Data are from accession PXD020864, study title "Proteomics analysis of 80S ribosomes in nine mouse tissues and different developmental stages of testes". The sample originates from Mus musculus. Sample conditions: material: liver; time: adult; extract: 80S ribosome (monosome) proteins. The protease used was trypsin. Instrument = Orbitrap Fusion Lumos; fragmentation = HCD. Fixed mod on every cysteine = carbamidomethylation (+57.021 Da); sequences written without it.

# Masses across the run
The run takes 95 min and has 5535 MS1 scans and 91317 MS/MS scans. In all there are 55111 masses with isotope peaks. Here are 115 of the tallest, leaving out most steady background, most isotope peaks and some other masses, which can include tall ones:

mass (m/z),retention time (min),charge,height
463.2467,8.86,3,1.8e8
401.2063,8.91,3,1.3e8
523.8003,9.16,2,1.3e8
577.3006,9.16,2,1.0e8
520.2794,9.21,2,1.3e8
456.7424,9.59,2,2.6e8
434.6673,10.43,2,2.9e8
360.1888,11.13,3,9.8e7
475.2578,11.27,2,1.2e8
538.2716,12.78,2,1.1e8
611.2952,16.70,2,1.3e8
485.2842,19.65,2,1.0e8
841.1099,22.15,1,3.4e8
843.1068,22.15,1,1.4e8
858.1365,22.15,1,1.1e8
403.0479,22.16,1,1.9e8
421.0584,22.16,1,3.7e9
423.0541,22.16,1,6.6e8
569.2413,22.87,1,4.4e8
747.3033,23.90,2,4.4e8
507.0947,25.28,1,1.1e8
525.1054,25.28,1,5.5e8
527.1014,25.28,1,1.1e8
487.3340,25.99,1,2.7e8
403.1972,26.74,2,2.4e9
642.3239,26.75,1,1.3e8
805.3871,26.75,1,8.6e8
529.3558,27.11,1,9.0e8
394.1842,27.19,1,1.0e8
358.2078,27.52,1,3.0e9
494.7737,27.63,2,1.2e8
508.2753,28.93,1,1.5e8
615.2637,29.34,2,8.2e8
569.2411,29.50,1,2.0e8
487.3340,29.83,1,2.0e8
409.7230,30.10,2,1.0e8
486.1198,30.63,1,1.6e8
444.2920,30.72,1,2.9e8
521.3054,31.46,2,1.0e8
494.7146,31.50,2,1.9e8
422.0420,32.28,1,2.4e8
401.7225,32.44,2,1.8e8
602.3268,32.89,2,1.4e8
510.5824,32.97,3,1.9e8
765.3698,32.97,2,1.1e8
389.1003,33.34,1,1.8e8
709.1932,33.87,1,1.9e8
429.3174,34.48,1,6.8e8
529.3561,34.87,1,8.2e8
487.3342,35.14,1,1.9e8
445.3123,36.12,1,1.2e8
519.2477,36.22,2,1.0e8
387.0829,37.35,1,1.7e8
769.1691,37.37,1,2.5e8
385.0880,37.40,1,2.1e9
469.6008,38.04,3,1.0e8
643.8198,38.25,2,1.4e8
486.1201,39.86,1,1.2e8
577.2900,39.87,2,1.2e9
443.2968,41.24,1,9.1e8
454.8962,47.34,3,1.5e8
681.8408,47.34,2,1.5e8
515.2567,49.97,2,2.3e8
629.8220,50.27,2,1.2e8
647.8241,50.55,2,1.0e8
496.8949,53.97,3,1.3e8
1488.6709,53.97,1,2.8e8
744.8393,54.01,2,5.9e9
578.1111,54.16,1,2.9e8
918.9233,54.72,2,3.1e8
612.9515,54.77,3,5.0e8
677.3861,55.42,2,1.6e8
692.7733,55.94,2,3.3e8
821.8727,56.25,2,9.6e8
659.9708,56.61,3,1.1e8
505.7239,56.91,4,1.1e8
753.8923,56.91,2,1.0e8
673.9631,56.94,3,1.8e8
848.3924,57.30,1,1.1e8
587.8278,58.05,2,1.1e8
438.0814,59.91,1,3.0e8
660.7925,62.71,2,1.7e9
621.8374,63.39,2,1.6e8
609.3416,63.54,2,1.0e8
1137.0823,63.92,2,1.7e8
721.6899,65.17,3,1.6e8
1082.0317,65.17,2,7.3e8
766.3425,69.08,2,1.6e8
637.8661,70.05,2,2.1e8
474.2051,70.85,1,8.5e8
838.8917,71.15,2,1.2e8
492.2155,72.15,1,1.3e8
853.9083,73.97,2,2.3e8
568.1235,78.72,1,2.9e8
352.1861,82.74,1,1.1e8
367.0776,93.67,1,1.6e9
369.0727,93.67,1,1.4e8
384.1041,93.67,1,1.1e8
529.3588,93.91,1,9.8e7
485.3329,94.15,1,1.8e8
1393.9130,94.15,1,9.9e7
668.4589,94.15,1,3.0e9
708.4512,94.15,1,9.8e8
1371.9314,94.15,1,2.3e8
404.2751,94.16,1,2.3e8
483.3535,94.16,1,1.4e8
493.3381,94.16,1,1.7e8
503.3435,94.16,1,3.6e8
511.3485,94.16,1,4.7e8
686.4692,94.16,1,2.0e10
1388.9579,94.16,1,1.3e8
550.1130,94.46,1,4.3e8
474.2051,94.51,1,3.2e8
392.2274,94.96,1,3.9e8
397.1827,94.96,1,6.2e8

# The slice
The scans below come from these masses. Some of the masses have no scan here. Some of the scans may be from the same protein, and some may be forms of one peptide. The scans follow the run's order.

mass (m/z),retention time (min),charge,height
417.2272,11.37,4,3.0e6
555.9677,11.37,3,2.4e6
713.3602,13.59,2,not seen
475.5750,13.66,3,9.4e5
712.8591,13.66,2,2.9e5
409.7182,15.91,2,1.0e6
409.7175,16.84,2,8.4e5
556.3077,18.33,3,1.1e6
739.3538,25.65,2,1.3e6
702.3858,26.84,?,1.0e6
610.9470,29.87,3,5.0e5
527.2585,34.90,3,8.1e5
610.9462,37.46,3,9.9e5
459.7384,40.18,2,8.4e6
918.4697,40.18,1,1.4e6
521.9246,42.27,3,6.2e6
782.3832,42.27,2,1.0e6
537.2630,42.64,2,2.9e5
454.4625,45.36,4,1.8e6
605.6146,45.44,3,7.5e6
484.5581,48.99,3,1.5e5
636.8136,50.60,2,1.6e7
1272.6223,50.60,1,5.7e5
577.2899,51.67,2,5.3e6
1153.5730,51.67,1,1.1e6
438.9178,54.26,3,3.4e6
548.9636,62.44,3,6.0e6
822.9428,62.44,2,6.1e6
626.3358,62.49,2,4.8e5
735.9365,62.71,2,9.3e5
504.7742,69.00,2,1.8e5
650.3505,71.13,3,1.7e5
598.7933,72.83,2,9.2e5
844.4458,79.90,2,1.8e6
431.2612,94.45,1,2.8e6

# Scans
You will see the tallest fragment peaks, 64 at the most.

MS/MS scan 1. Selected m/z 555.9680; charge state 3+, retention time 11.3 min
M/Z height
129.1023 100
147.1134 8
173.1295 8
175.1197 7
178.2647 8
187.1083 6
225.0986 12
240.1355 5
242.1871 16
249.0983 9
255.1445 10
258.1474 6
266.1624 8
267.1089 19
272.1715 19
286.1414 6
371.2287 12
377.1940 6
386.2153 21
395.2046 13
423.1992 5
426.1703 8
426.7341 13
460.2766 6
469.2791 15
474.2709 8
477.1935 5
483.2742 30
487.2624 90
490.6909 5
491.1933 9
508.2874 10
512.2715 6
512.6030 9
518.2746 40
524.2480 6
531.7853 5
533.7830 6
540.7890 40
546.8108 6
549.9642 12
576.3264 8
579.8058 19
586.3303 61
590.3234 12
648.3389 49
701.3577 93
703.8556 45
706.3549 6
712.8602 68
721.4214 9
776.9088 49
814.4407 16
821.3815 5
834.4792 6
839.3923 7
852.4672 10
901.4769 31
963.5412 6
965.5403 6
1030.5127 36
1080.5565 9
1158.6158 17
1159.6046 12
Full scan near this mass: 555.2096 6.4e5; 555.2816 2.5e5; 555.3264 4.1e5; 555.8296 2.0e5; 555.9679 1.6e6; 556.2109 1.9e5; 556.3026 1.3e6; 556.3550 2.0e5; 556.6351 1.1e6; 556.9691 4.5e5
Matched peaks: 175.1197: y1; 240.1355: KE-H2O internal; 242.1871: b2; 249.0983: EH-H2O internal; 255.1445: y2-NH3; 258.1474: KE internal; 266.1624: HK internal; 267.1089: EH internal; 272.1715: y2; 371.2287: b3; 377.1940: KEH-H2O internal; 386.2153: y3; 395.2046: KEH internal; 426.7341: b7^2; 474.2709: b8-H2O^2; 483.2742: b8^2; 487.2624: y4; 508.2874: b4; 518.2746: y13^3; 524.2480: EHKE internal; 531.7853: b9-H2O^2; 540.7890: b9^2; 549.9642: prec-H2O^3; 579.8058: y10^2; 586.3303: y5; 590.3234: b10^2; 648.3389: y11^2; 701.3577: y6; 703.8556: y12-H2O^2; 712.8602: y12^2; 776.9088: y13^2; 814.4407: y7; 901.4769: y8; 965.5403: b8; 1030.5127: y9; 1158.6158: y10
Call: IKEHKESLDVTNPR
Assignment confidence: secure, 99%
Lower-ranked matches: -
Source protein: Cytochrome P450 2C29 (Cyp2c29, Q64458)

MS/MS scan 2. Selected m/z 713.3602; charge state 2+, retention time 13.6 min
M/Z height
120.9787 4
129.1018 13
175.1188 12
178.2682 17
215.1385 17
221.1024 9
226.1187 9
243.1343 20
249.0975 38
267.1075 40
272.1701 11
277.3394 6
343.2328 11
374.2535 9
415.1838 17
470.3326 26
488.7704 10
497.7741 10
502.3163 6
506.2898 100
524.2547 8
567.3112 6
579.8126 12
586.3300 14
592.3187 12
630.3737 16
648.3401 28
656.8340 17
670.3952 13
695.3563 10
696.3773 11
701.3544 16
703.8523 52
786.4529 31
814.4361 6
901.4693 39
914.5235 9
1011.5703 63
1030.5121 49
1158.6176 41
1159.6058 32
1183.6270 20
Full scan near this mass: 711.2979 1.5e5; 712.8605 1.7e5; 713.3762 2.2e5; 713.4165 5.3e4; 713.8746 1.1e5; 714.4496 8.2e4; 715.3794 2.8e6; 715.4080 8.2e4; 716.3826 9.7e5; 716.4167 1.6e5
Matched peaks: 175.1188: y1; 249.0975: b2-H2O; 267.1075: b2; 272.1701: y2; 524.2547: b4; 579.8126: y10^2; 586.3300: y5; 648.3401: y11^2; 701.3544: y6; 703.8523: prec-H2O^2; 814.4361: y7; 901.4693: y8; 1030.5121: y9; 1158.6176: y10
Call: EHKESLDVTNPR picked at isotope +1
Assignment confidence: secure, 99%
Lower-ranked matches: -
Source protein: Cytochrome P450 2C29 (Cyp2c29, Q64458)

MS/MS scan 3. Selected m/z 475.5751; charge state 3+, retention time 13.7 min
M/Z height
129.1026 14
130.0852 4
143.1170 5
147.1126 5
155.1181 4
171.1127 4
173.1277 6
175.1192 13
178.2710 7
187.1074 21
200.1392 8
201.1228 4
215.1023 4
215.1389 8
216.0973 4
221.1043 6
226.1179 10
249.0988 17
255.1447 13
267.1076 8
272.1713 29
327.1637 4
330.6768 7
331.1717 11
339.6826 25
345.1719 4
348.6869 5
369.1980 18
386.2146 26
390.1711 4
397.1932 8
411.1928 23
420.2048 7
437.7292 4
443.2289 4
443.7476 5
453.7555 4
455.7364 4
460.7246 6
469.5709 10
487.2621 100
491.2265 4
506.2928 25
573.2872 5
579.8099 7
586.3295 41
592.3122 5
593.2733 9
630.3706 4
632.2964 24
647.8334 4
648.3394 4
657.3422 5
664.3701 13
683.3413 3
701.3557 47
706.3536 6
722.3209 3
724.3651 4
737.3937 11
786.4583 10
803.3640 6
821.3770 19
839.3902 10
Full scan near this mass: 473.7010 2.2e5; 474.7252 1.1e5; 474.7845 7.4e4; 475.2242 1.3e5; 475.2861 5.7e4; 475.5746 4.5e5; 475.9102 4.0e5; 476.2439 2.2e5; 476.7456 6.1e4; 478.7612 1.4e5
Relative to scan 1, the neutral mass is about 241.18 Da lighter. The peaks in common include that scan's y1, y2, y3, y4, y5, y6, y10^2 and y11^2. Moved by the same mass: scan 1's b4 to 267.1076 (b2 here), b8 to 724.3651 (b6 here).
Matched peaks: 173.1277: SL-CO internal; 175.1192: y1; 187.1074: DV-CO internal; 201.1228: SL internal; 215.1023: DV internal; 216.0973: TN internal; 249.0988: b2-H2O; 255.1447: y2-NH3; 267.1076: b2; 272.1713: y2; 386.2146: y3; 411.1928: b7-H2O^2; 460.7246: b8-H2O^2; 469.5709: prec-H2O^3; 487.2621: y4; 579.8099: y10^2; 586.3295: y5; 593.2733: b5-H2O; 648.3394: y11^2; 683.3413: y6-H2O; 701.3557: y6; 706.3536: b6-H2O; 724.3651: b6; 821.3770: b7-H2O; 839.3902: b7
Call: EHKESLDVTNPR
Assignment confidence: secure, 99%
Lower-ranked matches: -
Source protein: Cytochrome P450 2C29 (Cyp2c29, Q64458)

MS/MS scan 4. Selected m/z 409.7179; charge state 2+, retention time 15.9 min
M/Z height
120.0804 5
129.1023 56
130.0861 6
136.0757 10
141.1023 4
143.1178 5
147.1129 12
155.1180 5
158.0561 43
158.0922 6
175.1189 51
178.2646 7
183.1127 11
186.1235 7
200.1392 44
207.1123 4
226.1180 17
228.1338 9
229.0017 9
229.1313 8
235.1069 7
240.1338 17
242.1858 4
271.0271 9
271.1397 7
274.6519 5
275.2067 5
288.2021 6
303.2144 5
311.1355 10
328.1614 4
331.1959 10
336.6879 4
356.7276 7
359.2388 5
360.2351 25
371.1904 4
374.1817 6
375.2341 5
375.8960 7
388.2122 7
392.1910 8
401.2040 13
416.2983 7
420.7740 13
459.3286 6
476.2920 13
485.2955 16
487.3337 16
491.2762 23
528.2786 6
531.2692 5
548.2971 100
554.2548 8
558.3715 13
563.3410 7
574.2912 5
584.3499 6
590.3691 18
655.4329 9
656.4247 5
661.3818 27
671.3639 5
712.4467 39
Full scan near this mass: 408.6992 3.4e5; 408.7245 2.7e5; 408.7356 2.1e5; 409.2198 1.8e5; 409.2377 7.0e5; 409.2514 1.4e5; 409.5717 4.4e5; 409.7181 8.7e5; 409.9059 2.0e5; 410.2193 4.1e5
Matched peaks: 158.0561: b1; 158.0922: y1-NH3; 175.1189: y1; 271.1397: b2; 274.6519: y5^2; 303.2144: y2; 311.1355: b3-NH3; 328.1614: b3; 331.1959: y6^2; 360.2351: y3; 401.2040: prec-NH3^2; 491.2762: y4; 531.2692: y5-NH3; 548.2971: y5; 661.3818: y6
Call: (+43.01)-NLGMGKR
Assignment confidence: probable, 90%
Lower-ranked matches: -
Source protein: Cytochrome P450 2C29 (Cyp2c29, Q64458) (or a close relative)

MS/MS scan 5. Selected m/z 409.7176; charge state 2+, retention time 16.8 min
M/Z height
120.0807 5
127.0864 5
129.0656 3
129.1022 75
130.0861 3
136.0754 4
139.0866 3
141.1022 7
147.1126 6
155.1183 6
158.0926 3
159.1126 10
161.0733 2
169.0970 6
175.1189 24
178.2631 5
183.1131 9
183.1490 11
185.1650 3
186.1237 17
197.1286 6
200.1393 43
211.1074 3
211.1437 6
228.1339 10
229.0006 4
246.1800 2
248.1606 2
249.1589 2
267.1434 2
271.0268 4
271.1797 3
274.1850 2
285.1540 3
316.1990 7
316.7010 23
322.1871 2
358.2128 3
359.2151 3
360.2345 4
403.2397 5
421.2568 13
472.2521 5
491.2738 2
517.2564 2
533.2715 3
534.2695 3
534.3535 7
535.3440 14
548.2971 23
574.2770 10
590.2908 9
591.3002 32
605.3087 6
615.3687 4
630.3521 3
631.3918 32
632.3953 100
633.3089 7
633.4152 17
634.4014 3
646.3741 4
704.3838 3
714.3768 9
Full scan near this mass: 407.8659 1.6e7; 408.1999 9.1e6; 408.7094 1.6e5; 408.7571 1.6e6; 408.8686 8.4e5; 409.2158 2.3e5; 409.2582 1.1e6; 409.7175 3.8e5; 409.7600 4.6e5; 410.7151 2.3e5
Matched peaks: 158.0926: y1-NH3; 175.1189: y1; 200.1393: a2; 211.1074: b2-NH3; 228.1339: b2; 267.1434: b3-H2O; 285.1540: b3; 403.2397: y3; 517.2564: y4-NH3; 574.2770: y5-NH3; 591.3002: y5; 704.3838: y6
Call: NLGMGK(+43.01)R
Assignment confidence: probable, 85%
Lower-ranked matches: -
Source protein: Cytochrome P450 2C29 (Cyp2c29, Q64458) (or a close relative)

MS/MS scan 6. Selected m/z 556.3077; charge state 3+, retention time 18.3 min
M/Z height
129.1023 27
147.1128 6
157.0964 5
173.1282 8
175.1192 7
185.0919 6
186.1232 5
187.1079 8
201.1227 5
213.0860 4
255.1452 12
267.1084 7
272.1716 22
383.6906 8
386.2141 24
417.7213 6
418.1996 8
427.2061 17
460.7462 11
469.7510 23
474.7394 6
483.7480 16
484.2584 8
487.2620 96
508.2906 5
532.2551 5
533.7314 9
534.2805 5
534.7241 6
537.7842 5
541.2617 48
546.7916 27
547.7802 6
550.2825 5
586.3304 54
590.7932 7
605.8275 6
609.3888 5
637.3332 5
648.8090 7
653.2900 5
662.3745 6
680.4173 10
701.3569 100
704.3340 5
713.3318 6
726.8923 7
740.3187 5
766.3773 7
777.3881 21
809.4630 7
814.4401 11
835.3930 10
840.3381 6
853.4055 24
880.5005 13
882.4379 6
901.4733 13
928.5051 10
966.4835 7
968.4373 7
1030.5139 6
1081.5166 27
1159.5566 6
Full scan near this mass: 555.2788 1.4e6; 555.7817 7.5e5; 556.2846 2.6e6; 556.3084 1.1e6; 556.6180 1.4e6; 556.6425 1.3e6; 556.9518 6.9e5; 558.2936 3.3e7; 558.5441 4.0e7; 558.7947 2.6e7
Matched peaks: 173.1282: SL-CO internal; 175.1192: y1; 201.1227: SL internal; 255.1452: y2-NH3; 267.1084: EH internal; 272.1716: y2; 386.2141: y3; 487.2620: y4; 508.2906: b4; 586.3304: y5; 701.3569: y6; 814.4401: y7; 901.4733: y8; 1030.5139: y9
Call: IKEHKESLDVTNPR picked at isotope +1
Assignment confidence: probable, 90%
Lower-ranked matches: -
Source protein: Cytochrome P450 2C29 (Cyp2c29, Q64458)

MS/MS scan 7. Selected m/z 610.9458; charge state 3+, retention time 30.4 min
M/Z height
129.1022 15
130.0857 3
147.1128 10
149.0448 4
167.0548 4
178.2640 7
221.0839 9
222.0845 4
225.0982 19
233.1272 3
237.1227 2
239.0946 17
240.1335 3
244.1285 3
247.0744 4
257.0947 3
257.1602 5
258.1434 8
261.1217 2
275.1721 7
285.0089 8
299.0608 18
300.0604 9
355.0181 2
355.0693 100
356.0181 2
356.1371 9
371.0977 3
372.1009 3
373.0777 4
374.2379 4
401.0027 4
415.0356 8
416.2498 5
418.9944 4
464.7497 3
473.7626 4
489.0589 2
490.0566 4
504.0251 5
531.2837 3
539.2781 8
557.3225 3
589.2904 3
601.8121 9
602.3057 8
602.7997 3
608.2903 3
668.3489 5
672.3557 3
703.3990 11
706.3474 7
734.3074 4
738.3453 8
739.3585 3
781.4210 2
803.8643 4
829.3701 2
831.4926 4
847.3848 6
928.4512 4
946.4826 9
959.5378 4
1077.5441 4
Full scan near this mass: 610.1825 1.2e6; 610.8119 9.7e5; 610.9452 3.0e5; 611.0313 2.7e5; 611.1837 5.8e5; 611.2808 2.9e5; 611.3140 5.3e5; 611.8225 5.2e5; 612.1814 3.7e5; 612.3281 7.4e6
Matched peaks: 225.0982: b2; 356.1371: b3; 531.2837: y4; 608.2903: y10^2; 668.3489: y5; 706.3474: y12-CH4SO^2; 738.3453: y12^2; 781.4210: y6; 803.8643: y13^2; 928.4512: y7
Call: SHMPYTDAM(+15.99)IHEVQR
Assignment confidence: probable, 90%
Lower-ranked matches: -
Source protein: Cytochrome P450 2C29 (Cyp2c29, Q64458) (or a close relative)

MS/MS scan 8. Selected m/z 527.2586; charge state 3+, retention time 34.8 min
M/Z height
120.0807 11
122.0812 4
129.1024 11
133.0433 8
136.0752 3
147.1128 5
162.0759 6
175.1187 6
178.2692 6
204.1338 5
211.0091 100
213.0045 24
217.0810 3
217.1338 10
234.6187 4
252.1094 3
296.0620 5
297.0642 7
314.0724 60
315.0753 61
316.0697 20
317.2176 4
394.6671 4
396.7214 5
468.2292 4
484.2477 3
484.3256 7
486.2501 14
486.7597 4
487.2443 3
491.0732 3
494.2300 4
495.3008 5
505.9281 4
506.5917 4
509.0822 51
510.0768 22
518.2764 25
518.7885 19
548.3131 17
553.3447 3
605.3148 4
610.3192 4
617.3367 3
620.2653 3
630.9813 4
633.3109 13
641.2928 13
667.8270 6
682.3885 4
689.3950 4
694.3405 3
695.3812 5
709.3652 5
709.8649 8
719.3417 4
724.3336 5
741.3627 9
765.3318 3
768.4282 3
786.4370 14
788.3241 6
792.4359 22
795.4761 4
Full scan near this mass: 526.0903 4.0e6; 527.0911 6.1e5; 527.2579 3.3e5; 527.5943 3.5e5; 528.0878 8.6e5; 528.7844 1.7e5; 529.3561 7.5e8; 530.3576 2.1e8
Matched peaks: 120.0807: imm. F; 136.0752: imm. Y; 175.1187: y1; 394.6671: b6^2; 396.7214: y7^2; 548.3131: y5; 641.2928: b5; 695.3812: y6; 724.3336: b6-CH4SO; 788.3241: b6; 792.4359: y7
Call: KSDYFM(+15.99)PFSTGKR
Assignment confidence: probable, 90%
Lower-ranked matches: -
Source protein: Cytochrome P450 2C29 (Cyp2c29, Q64458) (or a close relative)

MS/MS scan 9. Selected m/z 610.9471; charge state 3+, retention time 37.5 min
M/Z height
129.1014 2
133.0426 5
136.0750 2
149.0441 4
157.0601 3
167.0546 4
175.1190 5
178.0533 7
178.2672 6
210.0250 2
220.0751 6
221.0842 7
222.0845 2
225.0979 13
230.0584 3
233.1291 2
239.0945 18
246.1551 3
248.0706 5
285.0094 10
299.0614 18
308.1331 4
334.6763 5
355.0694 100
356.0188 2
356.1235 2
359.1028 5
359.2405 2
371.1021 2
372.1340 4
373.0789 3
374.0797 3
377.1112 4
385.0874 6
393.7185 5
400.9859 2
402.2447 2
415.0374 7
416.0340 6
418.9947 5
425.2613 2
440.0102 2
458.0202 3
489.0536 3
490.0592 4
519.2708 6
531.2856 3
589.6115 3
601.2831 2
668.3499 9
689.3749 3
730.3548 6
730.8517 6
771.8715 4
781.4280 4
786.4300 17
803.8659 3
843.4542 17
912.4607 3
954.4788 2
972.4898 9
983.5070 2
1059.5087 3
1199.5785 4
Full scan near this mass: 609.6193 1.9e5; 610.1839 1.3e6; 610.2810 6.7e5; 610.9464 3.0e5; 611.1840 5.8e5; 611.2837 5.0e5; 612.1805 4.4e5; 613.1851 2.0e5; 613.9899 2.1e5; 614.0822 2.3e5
The same precursor as scan 7, but 7 min later. A modification may sit on another residue here, which would move the fragments between the two sites. Shared peaks include scan 7's b2, y4, y5, y6 and y13^2.
Matched peaks: 136.0750: imm. Y; 175.1190: y1; 225.0979: b2; 308.1331: b3-CH4SO; 334.6763: y5^2; 372.1340: b3; 402.2447: y3; 531.2856: y4; 589.6115: prec-CH4SO^3; 668.3499: y5; 730.3548: y12^2; 730.8517: y12^2+i; 771.8715: y13-CH4SO^2; 781.4280: y6; 803.8659: y13^2; 912.4607: y7; 983.5070: y8; 1199.5785: y10
Call: SHM(+15.99)PYTDAMIHEVQR
Assignment confidence: secure, 99%
Lower-ranked matches: -
Source protein: Cytochrome P450 2C29 (Cyp2c29, Q64458) (or a close relative)
Likely also present: CSEGPGLCLAR (2+, m/z 610.28): 246.1551: y2; 248.0706: b2; 359.2405: y3; 377.1112: b3; 519.2708: y4; 689.3749: y6; 786.4300: y7; 972.4898: y9

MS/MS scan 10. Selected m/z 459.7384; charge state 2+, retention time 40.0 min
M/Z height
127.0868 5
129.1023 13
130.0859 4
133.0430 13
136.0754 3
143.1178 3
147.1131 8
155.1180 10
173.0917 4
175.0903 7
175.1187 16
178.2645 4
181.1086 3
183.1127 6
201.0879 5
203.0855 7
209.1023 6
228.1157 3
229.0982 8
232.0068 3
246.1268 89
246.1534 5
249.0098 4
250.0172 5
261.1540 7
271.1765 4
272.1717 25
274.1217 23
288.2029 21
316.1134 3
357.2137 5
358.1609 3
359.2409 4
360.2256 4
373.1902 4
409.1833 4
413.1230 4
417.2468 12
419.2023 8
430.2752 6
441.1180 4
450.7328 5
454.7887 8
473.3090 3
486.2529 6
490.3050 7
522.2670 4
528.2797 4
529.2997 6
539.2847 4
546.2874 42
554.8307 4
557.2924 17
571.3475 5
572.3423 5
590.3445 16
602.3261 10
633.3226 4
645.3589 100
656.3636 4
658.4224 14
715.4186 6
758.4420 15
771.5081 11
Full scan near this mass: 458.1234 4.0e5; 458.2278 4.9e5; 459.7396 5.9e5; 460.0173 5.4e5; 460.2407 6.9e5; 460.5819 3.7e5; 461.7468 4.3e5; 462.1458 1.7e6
Matched peaks: 133.0430: a1; 175.1187: y1; 246.1268: a2; 271.1765: y2-NH3; 274.1217: b2; 288.2029: y2; 358.1609: VEE internal; 373.1902: b3; 417.2468: y3; 450.7328: prec-H2O^2; 528.2797: y4-H2O; 546.2874: y4; 645.3589: y5; 758.4420: y6
Call: CLVEELR
Assignment confidence: secure, 99%
Lower-ranked matches: -
Source protein: Cytochrome P450 2C29 (Cyp2c29, Q64458) (or a close relative)
Likely also present: KLDEAVAEAHLGKLNVK (4+, m/z 459.51): 147.1131: y1; 357.2137: b3; 360.2256: y3; 473.3090: y4; 486.2529: b4; 557.2924: b5; 656.3636: b6; 658.4224: y6; 771.5081: y7

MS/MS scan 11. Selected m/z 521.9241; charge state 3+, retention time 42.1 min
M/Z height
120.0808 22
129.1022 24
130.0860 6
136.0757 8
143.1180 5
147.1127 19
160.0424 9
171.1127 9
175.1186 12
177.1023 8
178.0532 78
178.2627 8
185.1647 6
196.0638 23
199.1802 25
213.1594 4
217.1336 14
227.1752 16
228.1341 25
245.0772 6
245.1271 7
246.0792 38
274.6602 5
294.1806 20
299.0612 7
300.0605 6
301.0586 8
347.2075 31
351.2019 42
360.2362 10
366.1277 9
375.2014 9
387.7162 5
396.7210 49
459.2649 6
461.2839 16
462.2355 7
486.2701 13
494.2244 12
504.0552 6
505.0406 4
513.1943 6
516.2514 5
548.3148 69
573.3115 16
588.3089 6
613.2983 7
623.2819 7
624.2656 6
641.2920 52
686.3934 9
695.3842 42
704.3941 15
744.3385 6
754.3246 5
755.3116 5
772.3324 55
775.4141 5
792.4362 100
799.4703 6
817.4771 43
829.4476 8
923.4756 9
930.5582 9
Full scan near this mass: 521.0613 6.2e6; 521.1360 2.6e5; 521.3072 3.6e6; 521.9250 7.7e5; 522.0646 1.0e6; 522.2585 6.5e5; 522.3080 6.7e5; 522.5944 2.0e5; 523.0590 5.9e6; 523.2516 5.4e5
Relative to scan 8, this peptide measures about 16.00 Da lighter. Recurring here: that scan's b5, y1, y5, y6, y7 and y7^2. Moved by the same mass: that scan's b6 to 772.3324.
Matched peaks: 120.0808: imm. F; 136.0757: imm. Y; 175.1186: y1; 217.1336: PF-CO internal; 245.1271: PF internal; 274.6602: y5^2; 360.2362: y3; 366.1277: SDY internal; 387.7162: y7-H2O^2; 396.7210: y7^2; 461.2839: y4; 494.2244: b4; 513.1943: SDYF internal; 516.2514: prec-NH3^3; 548.3148: y5; 613.2983: a5; 623.2819: b5-H2O; 624.2656: b5-NH3; 641.2920: b5; 695.3842: y6; 744.3385: a6; 754.3246: b6-H2O; 755.3116: b6-NH3; 772.3324: b6; 775.4141: y7-NH3; 792.4362: y7; 923.4756: y8
Call: KSDYFMPFSTGKR
Assignment confidence: secure, 99%
Lower-ranked matches: -
Source protein: Cytochrome P450 2C29 (Cyp2c29, Q64458) (or a close relative)

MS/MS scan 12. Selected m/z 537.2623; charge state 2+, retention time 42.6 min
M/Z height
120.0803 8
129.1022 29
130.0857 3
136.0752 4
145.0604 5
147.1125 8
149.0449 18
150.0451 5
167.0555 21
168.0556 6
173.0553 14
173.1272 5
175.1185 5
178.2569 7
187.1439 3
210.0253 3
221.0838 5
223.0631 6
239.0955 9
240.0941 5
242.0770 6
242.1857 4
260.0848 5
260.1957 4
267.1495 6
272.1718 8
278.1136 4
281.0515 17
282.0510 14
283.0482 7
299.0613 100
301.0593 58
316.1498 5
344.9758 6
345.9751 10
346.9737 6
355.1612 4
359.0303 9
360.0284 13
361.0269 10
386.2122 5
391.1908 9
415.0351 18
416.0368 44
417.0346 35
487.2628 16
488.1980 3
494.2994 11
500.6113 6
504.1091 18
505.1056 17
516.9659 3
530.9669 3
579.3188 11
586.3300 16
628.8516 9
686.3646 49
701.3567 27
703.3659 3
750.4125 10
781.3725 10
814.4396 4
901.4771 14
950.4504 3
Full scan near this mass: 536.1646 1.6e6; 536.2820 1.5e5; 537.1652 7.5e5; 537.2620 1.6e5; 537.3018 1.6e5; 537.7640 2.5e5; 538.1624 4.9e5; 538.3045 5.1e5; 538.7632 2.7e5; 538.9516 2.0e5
Relative to scan 3, the neutral mass is about 351.19 Da lighter. Shared peaks include scan 3's y1, y2, y3, y4, y5 and y6. Shifted by that mass: that scan's b7 to 488.1980 (b4 here).
Matched peaks: 145.0604: a1; 173.0553: b1; 175.1185: y1; 242.0770: b2-H2O; 260.0848: b2; 272.1718: y2; 355.1612: b3-H2O; 386.2122: y3; 487.2628: y4; 488.1980: b4; 586.3300: y5; 701.3567: y6; 814.4396: y7; 901.4771: y8
Call: (+43.01)-ESLDVTNPR
Assignment confidence: probable, 85%
Lower-ranked matches: -
Source protein: Cytochrome P450 2C29 (Cyp2c29, Q64458) (or a close relative)

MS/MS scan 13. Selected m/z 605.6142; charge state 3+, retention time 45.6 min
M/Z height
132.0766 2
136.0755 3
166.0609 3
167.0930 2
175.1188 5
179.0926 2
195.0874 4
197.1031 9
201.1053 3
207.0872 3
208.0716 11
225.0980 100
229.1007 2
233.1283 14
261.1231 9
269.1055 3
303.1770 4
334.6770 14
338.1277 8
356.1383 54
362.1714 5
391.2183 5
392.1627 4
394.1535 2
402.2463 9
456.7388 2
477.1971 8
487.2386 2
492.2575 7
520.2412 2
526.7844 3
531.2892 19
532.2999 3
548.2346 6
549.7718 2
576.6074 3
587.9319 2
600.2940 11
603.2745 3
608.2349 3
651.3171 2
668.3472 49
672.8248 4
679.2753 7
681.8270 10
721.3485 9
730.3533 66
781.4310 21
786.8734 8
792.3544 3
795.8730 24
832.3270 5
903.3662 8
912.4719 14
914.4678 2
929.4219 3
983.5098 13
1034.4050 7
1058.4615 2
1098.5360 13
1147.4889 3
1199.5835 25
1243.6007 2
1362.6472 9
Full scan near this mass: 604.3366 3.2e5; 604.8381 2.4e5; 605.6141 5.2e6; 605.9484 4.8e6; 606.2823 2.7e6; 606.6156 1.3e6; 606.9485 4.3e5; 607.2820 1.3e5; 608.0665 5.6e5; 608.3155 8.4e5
Compared with scan 7, the neutral mass is about 15.99 Da lighter. Recurring here: scan 7's b2, b3, y4, y5 and y6. Moved by the same mass, divided by the ion's charge: that scan's y7 to 912.4719, y10^2 to 600.2940, y12^2 to 730.3533, y13^2 to 795.8730.
Matched peaks: 136.0755: imm. Y; 175.1188: y1; 197.1031: a2; 201.1053: MP-CO internal; 207.0872: b2-H2O; 225.0980: b2; 229.1007: MP internal; 233.1283: PY-CO internal; 261.1231: PY internal; 269.1055: HM internal; 303.1770: y2; 334.6770: y5^2; 338.1277: b3-H2O; 356.1383: b3; 362.1714: PYT internal; 391.2183: y6^2; 392.1627: MPY internal; 402.2463: y3; 456.7388: y7^2; 477.1971: PYTD internal; 487.2386: y12^3; 492.2575: y8^2; 531.2892: y4; 548.2346: PYTDA internal; 549.7718: y9^2; 576.6074: y14^3; 600.2940: y10^2; 651.3171: y5-NH3; 668.3472: y5; 672.8248: y11-H2O^2; 679.2753: PYTDAM internal; 681.8270: y11^2; 721.3485: y12-H2O^2; 730.3533: y12^2; 781.4310: y6; 786.8734: y13-H2O^2; 795.8730: y13^2; 832.3270: b7; 903.3662: b8; 912.4719: y7; 983.5098: y8; 1034.4050: b9; 1098.5360: y9; 1147.4889: b10; 1199.5835: y10; 1362.6472: y11
Call: SHMPYTDAMIHEVQR
Assignment confidence: secure, 99%
Lower-ranked matches: -
Source protein: Cytochrome P450 2C29 (Cyp2c29, Q64458) (or a close relative)

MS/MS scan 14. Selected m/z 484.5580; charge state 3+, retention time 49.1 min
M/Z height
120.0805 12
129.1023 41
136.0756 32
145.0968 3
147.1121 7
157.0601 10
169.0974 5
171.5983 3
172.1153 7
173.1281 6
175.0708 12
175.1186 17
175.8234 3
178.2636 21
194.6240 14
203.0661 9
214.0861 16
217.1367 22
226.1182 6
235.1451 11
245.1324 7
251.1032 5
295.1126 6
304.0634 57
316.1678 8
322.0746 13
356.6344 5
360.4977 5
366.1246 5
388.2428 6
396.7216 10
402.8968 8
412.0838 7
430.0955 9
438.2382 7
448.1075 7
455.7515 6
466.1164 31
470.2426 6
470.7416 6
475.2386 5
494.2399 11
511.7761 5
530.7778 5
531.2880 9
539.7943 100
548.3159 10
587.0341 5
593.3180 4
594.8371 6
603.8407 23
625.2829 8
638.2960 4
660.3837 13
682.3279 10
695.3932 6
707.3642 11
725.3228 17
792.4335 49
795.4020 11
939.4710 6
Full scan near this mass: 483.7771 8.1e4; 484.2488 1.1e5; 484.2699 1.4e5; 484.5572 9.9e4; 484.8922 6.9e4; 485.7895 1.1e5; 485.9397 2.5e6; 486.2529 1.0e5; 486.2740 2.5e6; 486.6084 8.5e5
Relative to scan 8, the neutral mass is about 128.10 Da lighter. Shared peaks include scan 8's y1, y5, y7 and y7^2.
Matched peaks: 120.0805: imm. F; 136.0756: imm. Y; 175.0708: a2; 175.1186: y1; 203.0661: b2; 366.1246: b3; 396.7216: y7^2; 438.2382: y8-CH4SO^2; 470.2426: y8^2; 470.7416: y8^2+i; 531.2880: y5-NH3; 548.3159: y5; 792.4335: y7; 939.4710: y8
Call: SDYFM(+15.99)PFSTGKR
Assignment confidence: secure, 99%
Lower-ranked matches: -
Source protein: Cytochrome P450 2C29 (Cyp2c29, Q64458) (or a close relative)

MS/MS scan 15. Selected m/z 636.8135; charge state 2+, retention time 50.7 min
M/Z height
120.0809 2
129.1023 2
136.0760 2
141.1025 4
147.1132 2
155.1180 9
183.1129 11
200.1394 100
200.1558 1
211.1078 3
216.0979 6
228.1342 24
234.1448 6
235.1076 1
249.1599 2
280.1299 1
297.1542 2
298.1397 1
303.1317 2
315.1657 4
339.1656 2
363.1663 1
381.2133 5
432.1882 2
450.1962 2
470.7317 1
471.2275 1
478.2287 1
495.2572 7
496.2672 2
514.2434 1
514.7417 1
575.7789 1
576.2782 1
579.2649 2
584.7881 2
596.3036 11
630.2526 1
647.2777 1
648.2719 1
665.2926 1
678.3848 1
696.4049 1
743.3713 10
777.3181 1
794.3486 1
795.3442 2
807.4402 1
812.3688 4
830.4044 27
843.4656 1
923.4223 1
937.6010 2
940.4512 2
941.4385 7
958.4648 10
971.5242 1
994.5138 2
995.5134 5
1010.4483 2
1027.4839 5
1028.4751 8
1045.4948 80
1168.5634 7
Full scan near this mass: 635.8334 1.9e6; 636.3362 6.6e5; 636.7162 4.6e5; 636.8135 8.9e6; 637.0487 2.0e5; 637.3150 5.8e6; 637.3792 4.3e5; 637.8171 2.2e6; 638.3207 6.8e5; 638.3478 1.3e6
Matched peaks: 120.0809: imm. F; 129.1023: y1-H2O; 147.1132: y1; 200.1394: a2; 211.1078: b2-NH3; 216.0979: SQ internal; 228.1342: b2; 234.1448: y2; 235.1076: SF internal; 297.1542: b3-H2O; 298.1397: b3-NH3; 303.1317: SQS internal; 315.1657: b3; 363.1663: QSF internal; 381.2133: y3; 450.1962: SQSF internal; 470.7317: y8-H2O^2; 478.2287: y4-NH3; 495.2572: y4; 514.2434: y9-H2O^2; 514.7417: y9-NH3^2; 596.3036: y5; 743.3713: y6; 830.4044: y7; 940.4512: y8-H2O; 941.4385: y8-NH3; 958.4648: y8; 1027.4839: y9-H2O; 1028.4751: y9-NH3; 1045.4948: y9
Call: NISQSFTNFSK
Assignment confidence: secure, 99%
Lower-ranked matches: -
Source protein: Cytochrome P450 2C29 (Cyp2c29, Q64458)

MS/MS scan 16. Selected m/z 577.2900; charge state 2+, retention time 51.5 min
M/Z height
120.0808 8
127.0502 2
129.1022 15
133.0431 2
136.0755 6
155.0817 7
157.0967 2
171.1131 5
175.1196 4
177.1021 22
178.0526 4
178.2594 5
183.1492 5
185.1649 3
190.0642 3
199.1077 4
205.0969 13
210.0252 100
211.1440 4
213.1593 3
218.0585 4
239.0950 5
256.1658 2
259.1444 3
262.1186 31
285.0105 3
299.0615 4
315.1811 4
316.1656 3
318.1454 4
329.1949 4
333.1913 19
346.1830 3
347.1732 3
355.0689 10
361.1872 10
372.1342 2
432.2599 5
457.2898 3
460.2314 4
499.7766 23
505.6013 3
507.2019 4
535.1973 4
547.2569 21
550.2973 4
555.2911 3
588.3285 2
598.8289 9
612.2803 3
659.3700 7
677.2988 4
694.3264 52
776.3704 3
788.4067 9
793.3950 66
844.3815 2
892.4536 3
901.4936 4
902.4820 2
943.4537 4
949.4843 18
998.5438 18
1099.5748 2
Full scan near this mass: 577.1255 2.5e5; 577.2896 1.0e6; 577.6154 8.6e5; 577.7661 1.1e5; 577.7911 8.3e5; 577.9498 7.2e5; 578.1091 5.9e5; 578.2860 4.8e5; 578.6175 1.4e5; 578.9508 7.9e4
Matched peaks: 120.0808: imm. F; 129.1022: GV-CO internal; 157.0967: GV internal; 175.1196: y1; 177.1021: a2; 205.0969: b2; 256.1658: GVV internal; 262.1186: b3; 333.1913: a4; 346.1830: y3; 361.1872: b4; 547.2569: y5; 677.2988: y6-NH3; 694.3264: y6; 776.3704: y7-NH3; 793.3950: y7; 949.4843: y9
Call: GFGVVFSNGNR
Assignment confidence: secure, 99%
Lower-ranked matches: -
Source protein: Cytochrome P450 2C29 (Cyp2c29, Q64458)
Likely also present: CGPGYPTPLEAMKGPR (3+, m/z 577.62): 218.0585: b2; 329.1949: y3; 372.1342: b4; 457.2898: y4; 535.1973: b5; 588.3285: y5; 659.3700: y6; 788.4067: y7; 901.4936: y8; 998.5438: y9

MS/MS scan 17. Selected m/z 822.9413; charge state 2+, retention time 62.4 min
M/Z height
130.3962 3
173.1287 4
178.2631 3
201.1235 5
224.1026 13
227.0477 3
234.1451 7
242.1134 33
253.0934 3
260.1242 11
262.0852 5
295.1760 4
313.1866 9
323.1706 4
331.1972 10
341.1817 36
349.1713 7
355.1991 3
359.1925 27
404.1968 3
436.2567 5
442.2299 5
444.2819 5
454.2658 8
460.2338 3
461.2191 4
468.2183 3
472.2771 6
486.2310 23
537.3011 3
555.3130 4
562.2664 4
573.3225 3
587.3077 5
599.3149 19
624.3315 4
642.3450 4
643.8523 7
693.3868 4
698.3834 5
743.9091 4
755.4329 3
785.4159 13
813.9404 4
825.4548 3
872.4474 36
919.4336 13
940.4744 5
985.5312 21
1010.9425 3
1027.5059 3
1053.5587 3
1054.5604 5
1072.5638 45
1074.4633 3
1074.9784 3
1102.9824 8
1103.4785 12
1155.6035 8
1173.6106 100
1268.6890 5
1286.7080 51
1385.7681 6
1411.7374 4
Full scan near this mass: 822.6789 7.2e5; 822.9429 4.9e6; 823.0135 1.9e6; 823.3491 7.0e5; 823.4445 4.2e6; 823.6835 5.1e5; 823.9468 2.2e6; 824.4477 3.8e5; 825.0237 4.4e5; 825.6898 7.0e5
Matched peaks: 173.1287: TV-CO internal; 201.1235: TV internal; 234.1451: y2; 242.1134: b3-H2O; 253.0934: HD internal; 260.1242: b3; 331.1972: a4; 341.1817: b4-H2O; 349.1713: y3; 359.1925: b4; 444.2819: a5; 454.2658: b5-H2O; 468.2183: y4-H2O; 472.2771: b5; 486.2310: y4; 555.3130: b6-H2O; 573.3225: b6; 587.3077: y11^2; 599.3149: y5; 642.3450: b7-H2O; 643.8523: y12^2; 693.3868: y13^2; 698.3834: y6; 743.9091: y14^2; 755.4329: b8-H2O; 785.4159: y7; 813.9404: prec-H2O^2; 872.4474: y8; 985.5312: y9; 1054.5604: y10-H2O; 1072.5638: y10; 1155.6035: y11-H2O; 1173.6106: y11; 1268.6890: y12-H2O; 1385.7681: y13; 1411.7374: b14
Call: GTTVITSLSSVLHDSK
Assignment confidence: secure, 99%
Lower-ranked matches: -
Source protein: Cytochrome P450 2C29 (Cyp2c29, Q64458)

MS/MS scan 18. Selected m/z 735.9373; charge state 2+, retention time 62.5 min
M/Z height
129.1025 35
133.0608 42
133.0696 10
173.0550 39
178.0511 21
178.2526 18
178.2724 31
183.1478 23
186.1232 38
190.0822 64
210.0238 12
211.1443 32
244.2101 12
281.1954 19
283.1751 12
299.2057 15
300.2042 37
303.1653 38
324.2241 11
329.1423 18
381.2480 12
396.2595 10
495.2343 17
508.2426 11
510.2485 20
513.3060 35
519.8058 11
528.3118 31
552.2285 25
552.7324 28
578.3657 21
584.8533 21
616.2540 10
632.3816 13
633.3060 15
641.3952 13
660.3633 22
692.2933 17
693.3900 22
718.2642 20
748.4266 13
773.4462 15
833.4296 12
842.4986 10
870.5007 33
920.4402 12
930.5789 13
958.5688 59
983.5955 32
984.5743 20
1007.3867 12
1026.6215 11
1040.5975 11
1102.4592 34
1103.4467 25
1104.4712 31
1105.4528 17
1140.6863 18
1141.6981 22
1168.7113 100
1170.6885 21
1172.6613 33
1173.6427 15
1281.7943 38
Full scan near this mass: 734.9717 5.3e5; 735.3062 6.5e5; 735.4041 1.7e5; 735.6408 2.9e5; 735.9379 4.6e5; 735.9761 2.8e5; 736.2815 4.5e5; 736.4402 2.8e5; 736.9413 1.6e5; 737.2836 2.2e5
Matched peaks: 133.0608: y1; 173.0550: y2-NH3; 183.1478: LP-CO internal; 186.1232: b2; 190.0822: y2; 211.1443: LP internal; 281.1954: b3-H2O; 299.2057: b3; 303.1653: y3; 381.2480: PIIG internal; 396.2595: b4; 513.3060: y5; 519.8058: b11-NH3^2; 528.3118: b11^2; 584.8533: b12^2; 641.3952: b13^2; 748.4266: b8; 930.5789: a10; 958.5688: b10; 1168.7113: b12; 1172.6613: y12; 1281.7943: b13
Call: GKLPPGPTPLPIIGN
Assignment confidence: secure, 99%
Lower-ranked matches: -
Source protein: Cytochrome P450 2C29 (Cyp2c29, Q64458) (or a close relative)

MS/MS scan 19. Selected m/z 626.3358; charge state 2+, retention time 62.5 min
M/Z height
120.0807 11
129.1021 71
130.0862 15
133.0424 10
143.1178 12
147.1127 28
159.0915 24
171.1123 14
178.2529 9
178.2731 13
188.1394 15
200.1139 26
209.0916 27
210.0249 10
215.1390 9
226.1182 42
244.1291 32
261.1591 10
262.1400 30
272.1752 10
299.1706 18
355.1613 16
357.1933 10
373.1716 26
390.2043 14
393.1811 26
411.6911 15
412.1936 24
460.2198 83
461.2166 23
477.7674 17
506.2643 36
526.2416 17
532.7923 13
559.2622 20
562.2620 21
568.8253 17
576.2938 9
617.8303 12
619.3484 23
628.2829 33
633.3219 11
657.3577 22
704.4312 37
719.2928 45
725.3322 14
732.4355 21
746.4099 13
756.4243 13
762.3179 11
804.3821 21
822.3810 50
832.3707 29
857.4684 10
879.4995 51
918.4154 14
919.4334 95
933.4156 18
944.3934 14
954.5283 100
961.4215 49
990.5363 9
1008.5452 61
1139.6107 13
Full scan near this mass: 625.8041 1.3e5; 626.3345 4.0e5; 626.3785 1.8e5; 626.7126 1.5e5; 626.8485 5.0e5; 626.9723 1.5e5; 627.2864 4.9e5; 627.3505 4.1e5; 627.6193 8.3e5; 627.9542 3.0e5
Matched peaks: 120.0807: imm. F; 129.1021: y1-H2O; 130.0862: y1-NH3; 147.1127: y1; 226.1182: b2-H2O; 244.1291: b2; 262.1400: y2; 355.1613: b3-H2O; 373.1716: b3; 390.2043: EFL internal; 393.1811: y3; 506.2643: y4; 568.8253: y9^2; 619.3484: y5; 633.3219: b5; 732.4355: y6; 746.4099: b6; 879.4995: y7; 990.5363: b8; 1008.5452: y8
Call: DKEFLILMDK
Assignment confidence: secure, 99%
Lower-ranked matches: -
Source protein: Cytochrome P450 2C29 (Cyp2c29, Q64458)
Likely also present: IGQPTVSYFLK (2+, m/z 626.85): 171.1123: b2; 299.1706: b3; 657.3577: y5; 756.4243: y6; 954.5283: y8; 1139.6107: y10

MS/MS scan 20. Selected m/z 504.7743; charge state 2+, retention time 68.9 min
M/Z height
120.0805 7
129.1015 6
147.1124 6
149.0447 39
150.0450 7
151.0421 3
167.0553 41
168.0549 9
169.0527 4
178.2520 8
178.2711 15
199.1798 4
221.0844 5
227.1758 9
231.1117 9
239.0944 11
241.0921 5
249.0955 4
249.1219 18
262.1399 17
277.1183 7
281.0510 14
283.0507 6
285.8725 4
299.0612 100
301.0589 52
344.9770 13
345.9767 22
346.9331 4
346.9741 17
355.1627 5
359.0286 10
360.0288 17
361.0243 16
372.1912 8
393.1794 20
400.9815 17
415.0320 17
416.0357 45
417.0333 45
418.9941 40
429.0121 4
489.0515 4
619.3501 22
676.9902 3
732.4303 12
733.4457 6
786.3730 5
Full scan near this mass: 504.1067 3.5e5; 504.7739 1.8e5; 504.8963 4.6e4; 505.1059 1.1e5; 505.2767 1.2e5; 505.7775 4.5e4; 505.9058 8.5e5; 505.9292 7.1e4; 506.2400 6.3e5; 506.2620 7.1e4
Relative to scan 19, this peptide measures about 243.12 Da lighter. The peaks in common include scan 19's y1, y2, y3, y5 and y6.
Matched peaks: 120.0805: imm. F; 129.1015: y1-H2O; 147.1124: y1; 249.1219: a2; 262.1399: y2; 277.1183: b2; 372.1912: b3-H2O; 393.1794: y3; 619.3501: y5; 732.4303: y6
Call: EFLILMDK
Assignment confidence: secure, 99%
Lower-ranked matches: -
Source protein: Cytochrome P450 2C29 (Cyp2c29, Q64458)

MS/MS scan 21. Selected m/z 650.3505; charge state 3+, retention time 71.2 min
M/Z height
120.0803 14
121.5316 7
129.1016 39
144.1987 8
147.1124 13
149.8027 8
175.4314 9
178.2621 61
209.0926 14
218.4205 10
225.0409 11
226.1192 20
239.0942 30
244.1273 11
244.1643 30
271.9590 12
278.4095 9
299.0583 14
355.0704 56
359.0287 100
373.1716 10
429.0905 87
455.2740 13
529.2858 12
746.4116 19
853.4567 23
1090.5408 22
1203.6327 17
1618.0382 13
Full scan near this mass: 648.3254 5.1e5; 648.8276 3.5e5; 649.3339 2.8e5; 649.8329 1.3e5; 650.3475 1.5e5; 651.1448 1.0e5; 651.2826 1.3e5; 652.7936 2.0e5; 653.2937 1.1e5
Relative to scan 19, the neutral mass is about 697.37 Da heavier. Shared peaks include that scan's b2, b3, b6 and y1. Shifted by that mass: scan 19's y3 to 1090.5408 (y9 here), y4 to 1203.6327 (y10 here).
Matched peaks: 120.0803: imm. F; 129.1016: y1-H2O; 147.1124: y1; 226.1192: b2-H2O; 244.1273: b2; 373.1716: b3; 746.4116: b6; 853.4567: y14^2; 1090.5408: y9; 1203.6327: y10
Call: DKEFLILMDKINENVK
Assignment confidence: probable, 90%
Lower-ranked matches: -
Source protein: Cytochrome P450 2C29 (Cyp2c29, Q64458)

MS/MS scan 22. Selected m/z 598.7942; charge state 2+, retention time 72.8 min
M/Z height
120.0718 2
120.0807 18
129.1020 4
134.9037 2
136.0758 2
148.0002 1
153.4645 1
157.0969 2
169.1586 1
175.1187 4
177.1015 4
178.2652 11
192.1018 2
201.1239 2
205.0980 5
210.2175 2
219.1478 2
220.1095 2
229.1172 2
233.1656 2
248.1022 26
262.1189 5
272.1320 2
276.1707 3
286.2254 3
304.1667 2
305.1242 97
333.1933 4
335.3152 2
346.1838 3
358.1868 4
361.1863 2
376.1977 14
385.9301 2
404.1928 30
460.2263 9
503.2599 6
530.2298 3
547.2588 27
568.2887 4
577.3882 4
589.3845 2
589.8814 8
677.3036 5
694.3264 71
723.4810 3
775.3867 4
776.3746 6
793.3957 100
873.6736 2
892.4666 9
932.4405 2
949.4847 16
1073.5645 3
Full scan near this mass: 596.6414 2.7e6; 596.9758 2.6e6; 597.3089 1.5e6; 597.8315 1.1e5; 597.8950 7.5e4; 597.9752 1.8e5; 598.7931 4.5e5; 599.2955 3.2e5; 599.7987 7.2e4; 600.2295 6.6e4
Against scan 16, this peptide measures about 43.01 Da heavier. Recurring here: that scan's y1, y3, y5, y6, y7 and y9. Shifted by that mass: that scan's b2 to 248.1022, b3 to 305.1242, b4 to 404.1928.
Matched peaks: 120.0807: imm. F; 129.1020: GV-CO internal; 157.0969: GV internal; 175.1187: y1; 177.1015: FG-CO internal; 205.0980: FG internal; 220.1095: a2; 248.1022: b2; 272.1320: y2-NH3; 304.1667: FGV internal; 305.1242: b3; 346.1838: y3; 376.1977: a4; 404.1928: b4; 460.2263: y4; 503.2599: b5; 530.2298: y5-NH3; 547.2588: y5; 677.3036: y6-NH3; 694.3264: y6; 775.3867: y7-H2O; 776.3746: y7-NH3; 793.3957: y7; 892.4666: y8; 949.4847: y9
Call: (+43.01)-GFGVVFSNGNR
Assignment confidence: probable, 90%
Lower-ranked matches: -
Source protein: Cytochrome P450 2C29 (Cyp2c29, Q64458)

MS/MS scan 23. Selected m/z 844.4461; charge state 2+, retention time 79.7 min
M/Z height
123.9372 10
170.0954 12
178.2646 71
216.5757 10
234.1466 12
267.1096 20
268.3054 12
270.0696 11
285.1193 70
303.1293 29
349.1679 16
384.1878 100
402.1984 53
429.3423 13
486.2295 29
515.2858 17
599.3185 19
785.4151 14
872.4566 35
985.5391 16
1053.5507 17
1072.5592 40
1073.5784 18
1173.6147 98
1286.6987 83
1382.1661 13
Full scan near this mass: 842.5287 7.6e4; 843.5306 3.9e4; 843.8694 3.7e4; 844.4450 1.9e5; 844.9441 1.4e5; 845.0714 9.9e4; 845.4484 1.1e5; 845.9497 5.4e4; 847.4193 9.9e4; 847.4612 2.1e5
Compared with scan 17, the neutral mass is about 43.01 Da heavier. The peaks in common include scan 17's y3, y4, y5, y7, y8, y9, y10 and y11. Shifted by that mass: that scan's b3 to 303.1293, b4 to 402.1984, b5 to 515.2858.
Matched peaks: 234.1466: y2; 285.1193: b3-H2O; 303.1293: b3; 349.1679: y3; 384.1878: b4-H2O; 402.1984: b4; 486.2295: y4; 515.2858: b5; 599.3185: y5; 785.4151: y7; 872.4566: y8; 985.5391: y9; 1072.5592: y10; 1173.6147: y11; 1286.6987: y12
Call: (+43.01)-GTTVITSLSSVLHDSK
Assignment confidence: probable, 90%
Lower-ranked matches: -
Source protein: Cytochrome P450 2C29 (Cyp2c29, Q64458)

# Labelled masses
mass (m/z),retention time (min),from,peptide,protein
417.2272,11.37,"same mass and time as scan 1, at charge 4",IKEHKESLDVTNPR,Cyp2c29
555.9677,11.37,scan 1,IKEHKESLDVTNPR,Cyp2c29
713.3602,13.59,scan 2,EHKESLDVTNPR picked at isotope +1,Cyp2c29
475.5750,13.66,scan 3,EHKESLDVTNPR,Cyp2c29
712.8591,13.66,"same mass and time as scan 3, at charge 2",EHKESLDVTNPR,Cyp2c29
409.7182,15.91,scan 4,(+43.01)-NLGMGKR,Cyp2c29 (or a close relative)
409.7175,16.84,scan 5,NLGMGK(+43.01)R,Cyp2c29 (or a close relative)
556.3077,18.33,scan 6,IKEHKESLDVTNPR picked at isotope +1,Cyp2c29
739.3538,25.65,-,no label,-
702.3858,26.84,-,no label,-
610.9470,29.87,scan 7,SHMPYTDAM(+15.99)IHEVQR,Cyp2c29 (or a close relative)
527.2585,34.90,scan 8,KSDYFM(+15.99)PFSTGKR,Cyp2c29 (or a close relative)
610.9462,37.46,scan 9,SHM(+15.99)PYTDAMIHEVQR,Cyp2c29 (or a close relative)
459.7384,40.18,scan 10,CLVEELR,Cyp2c29 (or a close relative)
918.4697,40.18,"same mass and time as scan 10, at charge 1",CLVEELR,Cyp2c29 (or a close relative)
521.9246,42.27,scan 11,KSDYFMPFSTGKR,Cyp2c29 (or a close relative)
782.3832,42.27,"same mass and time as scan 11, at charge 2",KSDYFMPFSTGKR,Cyp2c29 (or a close relative)
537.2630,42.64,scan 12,(+43.01)-ESLDVTNPR,Cyp2c29 (or a close relative)
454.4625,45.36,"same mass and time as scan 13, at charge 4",SHMPYTDAMIHEVQR,Cyp2c29 (or a close relative)
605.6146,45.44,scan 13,SHMPYTDAMIHEVQR,Cyp2c29 (or a close relative)
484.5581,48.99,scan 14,SDYFM(+15.99)PFSTGKR,Cyp2c29 (or a close relative)
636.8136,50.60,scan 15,NISQSFTNFSK,Cyp2c29
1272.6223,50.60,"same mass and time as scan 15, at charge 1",NISQSFTNFSK,Cyp2c29
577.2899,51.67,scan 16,GFGVVFSNGNR,Cyp2c29
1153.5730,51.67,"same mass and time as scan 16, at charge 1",GFGVVFSNGNR,Cyp2c29
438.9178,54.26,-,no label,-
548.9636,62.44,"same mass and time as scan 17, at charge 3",GTTVITSLSSVLHDSK,Cyp2c29
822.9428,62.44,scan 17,GTTVITSLSSVLHDSK,Cyp2c29
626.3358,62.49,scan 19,DKEFLILMDK,Cyp2c29
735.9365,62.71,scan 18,GKLPPGPTPLPIIGN,Cyp2c29 (or a close relative)
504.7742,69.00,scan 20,EFLILMDK,Cyp2c29
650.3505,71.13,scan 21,DKEFLILMDKINENVK,Cyp2c29
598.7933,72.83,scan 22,(+43.01)-GFGVVFSNGNR,Cyp2c29
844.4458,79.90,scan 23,(+43.01)-GTTVITSLSSVLHDSK,Cyp2c29
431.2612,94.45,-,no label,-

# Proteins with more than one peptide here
- Scans 1, 2, 3, 4, 5, 6, 7, 8, 9, 10, 11, 12, 13, 14, 15, 16, 17, 18, 19, 20, 21, 22 and 23: 15 peptides of Cytochrome P450 2C29 (Cyp2c29, Q64458). These scans cover residues 27-41, 49-59, 109-119, 133-139, 151-157, 191-206, 248-261, 343-357, 384-399 and 421-433 of its 490 residues. 7 of the peptides could also come from a close relative.